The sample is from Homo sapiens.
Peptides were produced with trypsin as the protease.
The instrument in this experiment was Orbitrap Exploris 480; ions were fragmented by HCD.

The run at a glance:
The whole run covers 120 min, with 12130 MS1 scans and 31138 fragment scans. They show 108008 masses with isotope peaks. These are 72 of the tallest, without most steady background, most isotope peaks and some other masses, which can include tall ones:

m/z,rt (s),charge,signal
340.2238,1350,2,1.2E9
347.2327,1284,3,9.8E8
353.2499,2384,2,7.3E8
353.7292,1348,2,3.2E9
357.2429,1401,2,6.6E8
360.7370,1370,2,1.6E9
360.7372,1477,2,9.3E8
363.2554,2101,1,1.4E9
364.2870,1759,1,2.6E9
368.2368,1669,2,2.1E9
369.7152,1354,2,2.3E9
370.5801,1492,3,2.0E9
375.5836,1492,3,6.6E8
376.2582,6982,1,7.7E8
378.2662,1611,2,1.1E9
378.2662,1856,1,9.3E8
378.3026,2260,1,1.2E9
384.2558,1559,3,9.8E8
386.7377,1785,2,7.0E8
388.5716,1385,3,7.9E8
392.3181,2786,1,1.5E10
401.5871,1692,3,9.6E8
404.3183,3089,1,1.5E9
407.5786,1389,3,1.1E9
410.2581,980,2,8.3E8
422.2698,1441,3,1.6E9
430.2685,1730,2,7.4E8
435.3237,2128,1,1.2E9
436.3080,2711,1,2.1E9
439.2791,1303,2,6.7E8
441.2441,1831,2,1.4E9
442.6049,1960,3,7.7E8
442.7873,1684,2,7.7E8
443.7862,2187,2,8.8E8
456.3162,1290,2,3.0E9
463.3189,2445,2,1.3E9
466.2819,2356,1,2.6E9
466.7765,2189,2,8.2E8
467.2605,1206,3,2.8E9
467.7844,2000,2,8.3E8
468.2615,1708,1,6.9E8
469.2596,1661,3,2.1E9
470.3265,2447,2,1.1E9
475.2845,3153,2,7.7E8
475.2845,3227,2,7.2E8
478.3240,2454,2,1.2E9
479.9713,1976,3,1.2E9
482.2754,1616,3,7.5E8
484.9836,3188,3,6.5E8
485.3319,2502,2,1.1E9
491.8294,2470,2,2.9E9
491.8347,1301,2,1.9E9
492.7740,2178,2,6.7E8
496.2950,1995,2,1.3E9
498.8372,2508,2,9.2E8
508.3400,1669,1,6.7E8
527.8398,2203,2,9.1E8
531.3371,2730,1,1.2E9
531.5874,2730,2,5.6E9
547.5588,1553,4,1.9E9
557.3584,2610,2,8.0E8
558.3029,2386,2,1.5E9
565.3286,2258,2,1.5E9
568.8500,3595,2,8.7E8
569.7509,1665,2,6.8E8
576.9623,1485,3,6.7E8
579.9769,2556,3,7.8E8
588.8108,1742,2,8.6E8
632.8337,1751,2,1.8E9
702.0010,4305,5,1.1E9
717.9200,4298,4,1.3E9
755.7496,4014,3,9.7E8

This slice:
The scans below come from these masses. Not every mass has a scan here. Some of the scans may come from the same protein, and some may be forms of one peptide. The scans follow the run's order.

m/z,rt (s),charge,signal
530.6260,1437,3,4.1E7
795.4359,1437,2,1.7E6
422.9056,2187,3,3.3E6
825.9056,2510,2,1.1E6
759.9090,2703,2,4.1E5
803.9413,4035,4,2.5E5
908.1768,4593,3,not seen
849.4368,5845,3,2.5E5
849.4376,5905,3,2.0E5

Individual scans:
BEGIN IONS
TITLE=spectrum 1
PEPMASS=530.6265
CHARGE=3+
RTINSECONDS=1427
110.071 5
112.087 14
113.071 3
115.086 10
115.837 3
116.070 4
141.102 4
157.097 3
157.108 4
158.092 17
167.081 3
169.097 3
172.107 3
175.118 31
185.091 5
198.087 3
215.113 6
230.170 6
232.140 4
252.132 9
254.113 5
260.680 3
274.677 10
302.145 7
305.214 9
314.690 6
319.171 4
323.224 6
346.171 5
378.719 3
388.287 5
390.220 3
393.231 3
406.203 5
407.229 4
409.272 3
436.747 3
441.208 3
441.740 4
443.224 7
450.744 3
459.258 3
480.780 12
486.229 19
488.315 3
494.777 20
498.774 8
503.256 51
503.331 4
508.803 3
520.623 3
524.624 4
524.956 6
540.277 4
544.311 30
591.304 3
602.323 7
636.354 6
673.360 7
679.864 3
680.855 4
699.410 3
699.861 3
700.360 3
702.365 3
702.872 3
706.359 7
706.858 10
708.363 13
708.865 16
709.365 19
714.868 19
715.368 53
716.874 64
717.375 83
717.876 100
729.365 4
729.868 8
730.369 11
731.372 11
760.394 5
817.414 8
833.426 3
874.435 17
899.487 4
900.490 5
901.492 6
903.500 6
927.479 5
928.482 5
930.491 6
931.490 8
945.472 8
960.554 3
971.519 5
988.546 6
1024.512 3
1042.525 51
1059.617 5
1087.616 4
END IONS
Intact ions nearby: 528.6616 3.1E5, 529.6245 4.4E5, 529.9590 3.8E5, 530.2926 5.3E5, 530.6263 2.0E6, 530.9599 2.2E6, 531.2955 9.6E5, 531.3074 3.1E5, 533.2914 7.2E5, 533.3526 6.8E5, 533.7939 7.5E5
Top hit: (+304.21)-SRPAGGSAVPSSGR, near certain
Source protein: Tensin-1 (TNS1, Q9HBL0)
Peak annotations: y1 175.118, y2 232.140, y3 319.171, y4 406.203, y5 503.256, y5++ 252.132, y6 602.323, y7 673.360, y8 760.394, y9 817.414, y10 874.435, y11 945.472, y12 1042.525, b2++ 274.677, b7++ 459.258, b8 988.546, b8++ 494.777, b9 1087.616, b9++ 544.311, b11++ 636.354, b12++ 679.864, y1-H2O 157.108, y1-NH3 158.092, y2-NH3 215.113, y3-NH3 302.145, y5-NH3 486.229, y12-H2O 1024.512, y13-NH3++ 591.304, b3-NH3++ 314.690, b4-NH3 699.410, b5-NH3++ 378.719, b6-NH3++ 407.229, b7-NH3 900.490, b7-NH3++ 450.744, b8-NH3 971.519, b13-NH3++ 699.861, a8 960.554, a9 1059.617, p-H2O+++ 524.624, internal PAGGSA 441.208, imm(R-NH3) 112.087, tag ion 305.214, p-H2O+++ isotope 524.956, b13-NH3++ isotope 700.360, b7-NH3 isotope 901.492

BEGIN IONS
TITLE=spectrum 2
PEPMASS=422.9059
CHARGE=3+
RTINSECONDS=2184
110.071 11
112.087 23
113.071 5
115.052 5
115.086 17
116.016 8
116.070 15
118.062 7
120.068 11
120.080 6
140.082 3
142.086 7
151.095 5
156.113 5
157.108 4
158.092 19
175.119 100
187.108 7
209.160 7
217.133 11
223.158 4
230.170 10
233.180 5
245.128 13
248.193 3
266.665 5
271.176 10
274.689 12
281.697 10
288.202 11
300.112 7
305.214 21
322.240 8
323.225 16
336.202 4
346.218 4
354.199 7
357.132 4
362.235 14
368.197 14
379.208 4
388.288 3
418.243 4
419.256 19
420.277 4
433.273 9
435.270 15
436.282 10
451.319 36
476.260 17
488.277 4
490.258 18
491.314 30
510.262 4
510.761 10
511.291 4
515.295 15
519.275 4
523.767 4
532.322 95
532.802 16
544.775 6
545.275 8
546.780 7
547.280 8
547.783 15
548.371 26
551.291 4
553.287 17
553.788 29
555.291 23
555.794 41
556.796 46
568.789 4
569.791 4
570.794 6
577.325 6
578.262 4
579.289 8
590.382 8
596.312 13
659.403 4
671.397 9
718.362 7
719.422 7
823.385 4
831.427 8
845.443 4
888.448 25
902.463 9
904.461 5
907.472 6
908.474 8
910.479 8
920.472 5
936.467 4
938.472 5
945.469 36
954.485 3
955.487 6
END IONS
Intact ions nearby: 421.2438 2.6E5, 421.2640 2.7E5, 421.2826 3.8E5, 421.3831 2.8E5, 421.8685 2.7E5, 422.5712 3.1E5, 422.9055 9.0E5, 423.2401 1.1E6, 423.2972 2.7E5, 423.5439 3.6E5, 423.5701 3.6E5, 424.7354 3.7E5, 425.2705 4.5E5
Top hit: (+304.21)-GGC(+57.02)RPFLR, near certain
Source protein: Tensin-1 (TNS1, Q9HBL0)
Peak annotations: y1 175.119, y2 288.202, y3 435.270, y4 532.322, y4++ 266.665, b1 362.235, b2 419.256, b3 579.289, b4++ 368.197, b6++ 490.258, y1-H2O 157.108, y1-NH3 158.092, y2-NH3 271.176, y3-NH3 418.243, y4-NH3 515.295, y5-NH3 671.397, y5-NH3++ 336.202, y6-NH3 831.427, y7-NH3 888.448, b4-NH3 718.362, a3 551.291, imm(R-NH3) 112.087, imm(F) 120.080, tag ion 305.214

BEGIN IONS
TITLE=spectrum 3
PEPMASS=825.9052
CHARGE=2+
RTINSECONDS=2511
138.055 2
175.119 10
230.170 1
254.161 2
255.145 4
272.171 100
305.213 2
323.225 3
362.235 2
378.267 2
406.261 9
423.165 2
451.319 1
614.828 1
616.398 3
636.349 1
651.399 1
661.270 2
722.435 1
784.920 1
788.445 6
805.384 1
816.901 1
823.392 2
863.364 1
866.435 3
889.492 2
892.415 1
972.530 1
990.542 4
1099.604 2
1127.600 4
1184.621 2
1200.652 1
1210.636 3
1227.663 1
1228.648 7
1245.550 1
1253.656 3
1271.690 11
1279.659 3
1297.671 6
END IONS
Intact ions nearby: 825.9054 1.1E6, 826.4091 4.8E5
Top hit: (+304.21)-TPLGDTTHTC(+47.98)PR, very likely
Source protein: Immunoglobulin heavy constant gamma 3 (IGHG3, P01860)
Peak annotations: y1 175.119, y2 272.171, y3 423.165, y5 661.270, y7 863.364, y11 1245.550, b1 406.261, b3 616.398, b5 788.445, b6 889.492, b7 990.542, b8 1127.600, b9 1228.648, b9++ 614.828, y2-H2O 254.161, y2-NH3 255.145, b7-H2O 972.530, b9-H2O 1210.636, a1 378.267, a8 1099.604, a9 1200.652, p-H2O++ 816.901, tag ion 305.213

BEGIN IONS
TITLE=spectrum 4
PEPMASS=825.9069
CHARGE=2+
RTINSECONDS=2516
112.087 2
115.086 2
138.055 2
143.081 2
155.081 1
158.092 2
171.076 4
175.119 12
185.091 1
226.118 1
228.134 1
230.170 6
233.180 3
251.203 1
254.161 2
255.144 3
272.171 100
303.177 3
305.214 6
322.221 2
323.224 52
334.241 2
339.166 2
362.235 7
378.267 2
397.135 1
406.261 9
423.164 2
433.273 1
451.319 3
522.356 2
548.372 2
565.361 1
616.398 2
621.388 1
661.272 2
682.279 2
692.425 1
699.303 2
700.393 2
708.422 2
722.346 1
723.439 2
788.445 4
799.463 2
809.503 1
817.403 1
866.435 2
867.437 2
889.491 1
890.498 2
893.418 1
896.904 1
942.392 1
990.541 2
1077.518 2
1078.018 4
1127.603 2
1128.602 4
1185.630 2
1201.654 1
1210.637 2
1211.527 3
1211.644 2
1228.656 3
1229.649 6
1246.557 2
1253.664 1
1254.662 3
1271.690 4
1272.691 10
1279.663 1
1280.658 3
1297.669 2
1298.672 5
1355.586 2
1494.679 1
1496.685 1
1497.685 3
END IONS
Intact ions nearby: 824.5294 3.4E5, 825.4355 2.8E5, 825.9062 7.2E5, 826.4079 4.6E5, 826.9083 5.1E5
Same precursor as scan 3 and at about the same time. The peaks in common include scan 3's b6, b7, b8, b9, y1, y2, y3 and y5.
Top hit: (+304.21)-TPLGDTTHTC(+47.98)PR, very likely
Source protein: Immunoglobulin heavy constant gamma 3 (IGHG3, P01860)
Peak annotations: y1 175.119, y2 272.171, y3 423.164, y5 661.272, b1 406.261, b3 616.398, b5 788.445, b6 889.491, b7 990.541, b8 1127.603, b9 1228.656, y1-NH3 158.092, y2-H2O 254.161, y2-NH3 255.144, b9-H2O 1210.637, a1 378.267, imm(R-NH3) 112.087, tag ion 305.214, b9-H2O isotope 1211.644

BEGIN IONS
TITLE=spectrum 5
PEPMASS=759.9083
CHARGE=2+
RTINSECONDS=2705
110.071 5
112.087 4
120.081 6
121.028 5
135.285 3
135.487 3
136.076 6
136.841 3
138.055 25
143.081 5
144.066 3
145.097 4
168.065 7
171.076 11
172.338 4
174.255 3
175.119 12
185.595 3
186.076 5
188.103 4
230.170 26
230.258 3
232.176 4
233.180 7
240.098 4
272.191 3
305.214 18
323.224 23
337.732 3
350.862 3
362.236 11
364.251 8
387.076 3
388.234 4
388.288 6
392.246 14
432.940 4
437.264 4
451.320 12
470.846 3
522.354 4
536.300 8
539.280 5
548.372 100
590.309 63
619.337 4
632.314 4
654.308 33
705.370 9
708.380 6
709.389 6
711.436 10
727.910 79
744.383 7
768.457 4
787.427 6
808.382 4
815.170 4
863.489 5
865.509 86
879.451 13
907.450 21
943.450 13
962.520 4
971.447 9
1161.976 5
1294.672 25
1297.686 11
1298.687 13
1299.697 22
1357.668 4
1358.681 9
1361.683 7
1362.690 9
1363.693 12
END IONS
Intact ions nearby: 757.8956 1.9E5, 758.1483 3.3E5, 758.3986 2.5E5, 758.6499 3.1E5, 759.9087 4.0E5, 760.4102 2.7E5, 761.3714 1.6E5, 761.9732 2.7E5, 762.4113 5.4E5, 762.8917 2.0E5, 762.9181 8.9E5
Top hit: (+304.21)-SM(+15.99)DPGYPK(+304.21), near certain
Source protein: Interstitial collagenase (MMP1, P03956)
Peak annotations: y1 451.320, y2 548.372, y3 711.436, y4 768.457, y5 865.509, b1 392.246, b2 539.280, b3 654.308, b5 808.382, b6 971.447, y6-H2O 962.520, b3-CH4SO 590.309, b5-CH4SO 744.383, b6-CH4SO 907.450, a1 364.251, a6 943.450, p-CH4SO++ 727.910, imm(Y) 136.076, tag ion 305.214

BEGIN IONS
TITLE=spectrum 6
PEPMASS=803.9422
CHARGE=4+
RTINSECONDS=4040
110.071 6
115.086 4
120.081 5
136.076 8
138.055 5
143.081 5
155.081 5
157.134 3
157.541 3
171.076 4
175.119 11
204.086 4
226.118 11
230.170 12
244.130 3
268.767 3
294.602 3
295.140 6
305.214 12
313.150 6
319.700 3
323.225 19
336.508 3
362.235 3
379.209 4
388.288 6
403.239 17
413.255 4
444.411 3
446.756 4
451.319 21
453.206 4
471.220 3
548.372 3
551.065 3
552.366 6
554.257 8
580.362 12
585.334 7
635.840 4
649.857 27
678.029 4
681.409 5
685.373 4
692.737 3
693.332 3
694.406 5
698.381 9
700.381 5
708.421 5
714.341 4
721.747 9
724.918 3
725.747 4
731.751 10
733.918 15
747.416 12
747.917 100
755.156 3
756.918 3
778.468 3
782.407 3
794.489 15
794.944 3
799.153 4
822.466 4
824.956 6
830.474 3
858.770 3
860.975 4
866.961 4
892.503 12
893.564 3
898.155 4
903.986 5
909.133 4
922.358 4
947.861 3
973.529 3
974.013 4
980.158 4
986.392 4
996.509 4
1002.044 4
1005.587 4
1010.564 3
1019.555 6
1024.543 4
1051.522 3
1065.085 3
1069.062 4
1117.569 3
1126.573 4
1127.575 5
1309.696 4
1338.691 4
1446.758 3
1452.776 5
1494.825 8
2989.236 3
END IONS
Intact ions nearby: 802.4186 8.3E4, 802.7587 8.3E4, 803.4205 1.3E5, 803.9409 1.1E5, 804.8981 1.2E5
Top hit: (+304.21)-TDK(+304.21)TDEPVPGASSATAALSPQEK(+304.21), near certain
Source protein: Tensin-1 (TNS1, Q9HBL0)
Peak annotations: y1 451.319, y2 580.362, y3 708.421, y4++ 403.239, y5 892.503, y5++ 446.756, y6 1005.587, y12++ 747.416, y21+++ 898.155, b5++ 585.334, b6++ 649.857, b7++ 698.381, b8 1494.825, b8++ 747.917, b10++ 824.956, b12++ 903.986, b16++ 1069.062, b14-H2O++ 974.013, b15-H2O++ 1024.543, internal PGA 226.118, internal ATA 244.130, internal SPQ-H2O 295.140, internal SPQ 313.150, internal PGASSA 471.220, tag ion 305.214

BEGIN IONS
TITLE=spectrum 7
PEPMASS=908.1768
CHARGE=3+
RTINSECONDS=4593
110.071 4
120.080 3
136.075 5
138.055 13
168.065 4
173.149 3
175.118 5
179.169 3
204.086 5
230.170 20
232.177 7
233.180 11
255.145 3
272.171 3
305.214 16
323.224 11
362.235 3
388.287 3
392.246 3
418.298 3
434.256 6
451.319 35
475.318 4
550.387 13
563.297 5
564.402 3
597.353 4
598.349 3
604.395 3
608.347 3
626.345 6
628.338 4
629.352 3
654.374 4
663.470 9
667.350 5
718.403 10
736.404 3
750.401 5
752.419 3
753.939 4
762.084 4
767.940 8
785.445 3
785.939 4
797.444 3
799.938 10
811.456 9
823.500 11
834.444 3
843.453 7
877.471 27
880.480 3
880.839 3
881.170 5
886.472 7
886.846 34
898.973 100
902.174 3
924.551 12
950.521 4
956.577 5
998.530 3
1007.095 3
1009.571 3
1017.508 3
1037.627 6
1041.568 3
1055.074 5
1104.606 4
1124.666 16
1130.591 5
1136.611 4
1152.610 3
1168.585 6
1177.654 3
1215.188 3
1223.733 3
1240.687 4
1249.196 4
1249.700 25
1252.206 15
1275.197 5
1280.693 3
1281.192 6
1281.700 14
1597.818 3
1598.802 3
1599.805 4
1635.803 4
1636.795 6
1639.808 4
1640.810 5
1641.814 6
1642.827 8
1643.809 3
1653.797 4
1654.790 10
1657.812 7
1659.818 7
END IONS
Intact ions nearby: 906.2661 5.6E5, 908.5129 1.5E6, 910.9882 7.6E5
Top hit: unassigned

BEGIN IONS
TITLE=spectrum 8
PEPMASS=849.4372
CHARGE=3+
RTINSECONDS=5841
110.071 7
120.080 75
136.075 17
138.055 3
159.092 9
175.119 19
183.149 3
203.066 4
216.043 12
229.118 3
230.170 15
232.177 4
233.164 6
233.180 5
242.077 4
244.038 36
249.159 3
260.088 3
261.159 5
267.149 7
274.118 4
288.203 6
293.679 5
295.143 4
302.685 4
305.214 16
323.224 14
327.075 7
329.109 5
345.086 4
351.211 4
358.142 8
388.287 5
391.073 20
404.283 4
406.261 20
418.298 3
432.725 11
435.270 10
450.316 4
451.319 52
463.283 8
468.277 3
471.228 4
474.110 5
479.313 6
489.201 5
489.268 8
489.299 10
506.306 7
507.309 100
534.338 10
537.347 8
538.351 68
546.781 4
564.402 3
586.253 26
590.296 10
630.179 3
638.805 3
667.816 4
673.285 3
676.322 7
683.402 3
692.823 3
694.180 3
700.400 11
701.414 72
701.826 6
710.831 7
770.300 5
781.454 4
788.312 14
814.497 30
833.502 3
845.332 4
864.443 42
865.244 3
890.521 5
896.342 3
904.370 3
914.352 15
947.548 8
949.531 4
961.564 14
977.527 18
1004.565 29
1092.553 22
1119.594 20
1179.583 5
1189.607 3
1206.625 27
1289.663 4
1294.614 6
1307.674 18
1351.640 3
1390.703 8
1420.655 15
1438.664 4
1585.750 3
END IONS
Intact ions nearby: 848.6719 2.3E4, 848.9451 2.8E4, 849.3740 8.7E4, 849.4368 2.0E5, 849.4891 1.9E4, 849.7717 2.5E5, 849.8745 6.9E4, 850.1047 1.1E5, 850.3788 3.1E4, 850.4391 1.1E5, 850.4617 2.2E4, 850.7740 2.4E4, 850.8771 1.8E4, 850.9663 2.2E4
Top hit: (+304.21)-TTPPM(+31.99)LDSDGSFFLYSK(+304.21), very likely
Source protein: Immunoglobulin heavy constant gamma 3 (IGHG3, P01860) (or a close relative)
Peak annotations: y1 451.319, y2 538.351, y3++ 351.211, y4 814.497, y5 961.564, b1 406.261, b2 507.309, b4 701.414, b5 864.443, b6 977.527, b7 1092.553, b8 1179.583, b9 1294.614, b10 1351.640, b11 1438.664, b2-H2O 489.299, b4-H2O 683.402, b11-H2O 1420.655, a2 479.313, a6 949.531, internal DS 203.066, internal LD 229.118, internal FL-CO 233.164, internal SDG-H2O 242.077, internal SDG 260.088, internal FL 261.159, internal FF-CO 267.149, internal FF 295.143, internal PPM(+31.99) 358.142, internal PPM(+31.99)L 471.228, internal PM(+31.99)LD 489.201, internal PPM(+31.99)LD 586.253, internal PPM(+31.99)LDS 673.285, imm(F) 120.080, imm(Y) 136.075, tag ion 305.214

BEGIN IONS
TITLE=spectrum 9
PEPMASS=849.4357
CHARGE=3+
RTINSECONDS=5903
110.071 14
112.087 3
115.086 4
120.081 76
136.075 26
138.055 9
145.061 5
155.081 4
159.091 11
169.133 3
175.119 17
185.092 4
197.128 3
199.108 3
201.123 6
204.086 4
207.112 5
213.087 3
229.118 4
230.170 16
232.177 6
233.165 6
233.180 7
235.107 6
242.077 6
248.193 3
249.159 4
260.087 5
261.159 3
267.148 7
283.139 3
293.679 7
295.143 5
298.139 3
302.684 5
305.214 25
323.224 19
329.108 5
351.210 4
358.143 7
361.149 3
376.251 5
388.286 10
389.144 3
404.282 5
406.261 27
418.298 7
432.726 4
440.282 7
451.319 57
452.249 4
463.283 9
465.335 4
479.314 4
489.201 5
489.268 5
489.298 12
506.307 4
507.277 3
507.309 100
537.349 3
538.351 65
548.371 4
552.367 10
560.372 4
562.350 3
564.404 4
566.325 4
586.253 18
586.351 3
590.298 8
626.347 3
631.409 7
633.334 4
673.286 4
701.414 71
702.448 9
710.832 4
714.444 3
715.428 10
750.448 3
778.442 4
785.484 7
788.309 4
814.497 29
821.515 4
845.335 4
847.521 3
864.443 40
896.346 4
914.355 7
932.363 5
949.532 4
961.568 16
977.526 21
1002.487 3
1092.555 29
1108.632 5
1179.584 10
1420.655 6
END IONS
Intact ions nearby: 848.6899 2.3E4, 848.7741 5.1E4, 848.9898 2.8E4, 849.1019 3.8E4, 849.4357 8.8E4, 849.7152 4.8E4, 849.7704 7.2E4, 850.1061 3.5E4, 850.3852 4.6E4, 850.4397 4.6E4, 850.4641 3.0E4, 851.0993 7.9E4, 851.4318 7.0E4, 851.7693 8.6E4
Same precursor as scan 8. The peaks in common include scan 8's b6, b7, b8, y1, y2, y3++, y4 and y5.
Top hit: (+304.21)-TTPPM(+31.99)LDSDGSFFLYSK(+304.21), very likely
Source protein: Immunoglobulin heavy constant gamma 3 (IGHG3, P01860) (or a close relative)
Peak annotations: y1 451.319, y2 538.351, y3++ 351.210, y4 814.497, y5 961.568, y6 1108.632, b1 406.261, b2 507.309, b4 701.414, b5 864.443, b6 977.526, b7 1092.555, b8 1179.584, b2-H2O 489.298, b3-H2O 586.351, b11-H2O 1420.655, a2 479.314, a6 949.532, internal GS 145.061, internal TP 199.108, internal LD-CO 201.123, internal SF-CO 207.112, internal LD 229.118, internal FL-CO 233.165, internal SF 235.107, internal SDG-H2O 242.077, internal SDG 260.087, internal FL 261.159, internal FF-CO 267.148, internal FF 295.143, internal PPM(+31.99) 358.143, internal PM(+31.99)LD 489.201, internal PPM(+31.99)LD 586.253, internal PPM(+31.99)LDS 673.286, imm(F) 120.081, imm(Y) 136.075, tag ion 305.214

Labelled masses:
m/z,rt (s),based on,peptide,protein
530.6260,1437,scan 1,(+304.21)-SRPAGGSAVPSSGR,TNS1
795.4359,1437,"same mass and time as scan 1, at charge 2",(+304.21)-SRPAGGSAVPSSGR,TNS1
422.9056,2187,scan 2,(+304.21)-GGC(+57.02)RPFLR,TNS1
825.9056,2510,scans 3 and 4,(+304.21)-TPLGDTTHTC(+47.98)PR,IGHG3
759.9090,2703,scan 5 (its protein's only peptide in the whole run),(+304.21)-SM(+15.99)DPGYPK(+304.21),MMP1 (rests on one peptide)
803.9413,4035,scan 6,(+304.21)-TDK(+304.21)TDEPVPGASSATAALSPQEK(+304.21),TNS1
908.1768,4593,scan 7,unlabelled,-
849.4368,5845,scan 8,(+304.21)-TTPPM(+31.99)LDSDGSFFLYSK(+304.21),IGHG3 (or a close relative)
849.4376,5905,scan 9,(+304.21)-TTPPM(+31.99)LDSDGSFFLYSK(+304.21),IGHG3 (or a close relative)

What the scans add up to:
- Scans 1, 2 and 6: 3 peptides of Tensin-1 (TNS1, Q9HBL0). These scans cover residues 326-333, 540-562 and 590-603 of its 1839 residues.
- Scans 3, 4, 8 and 9: 2 peptides of Immunoglobulin heavy constant gamma 3 (IGHG3, P01860). These scans cover residues 102-113 and 323-339 of its 446 residues. 1 of the peptides could also come from a close relative.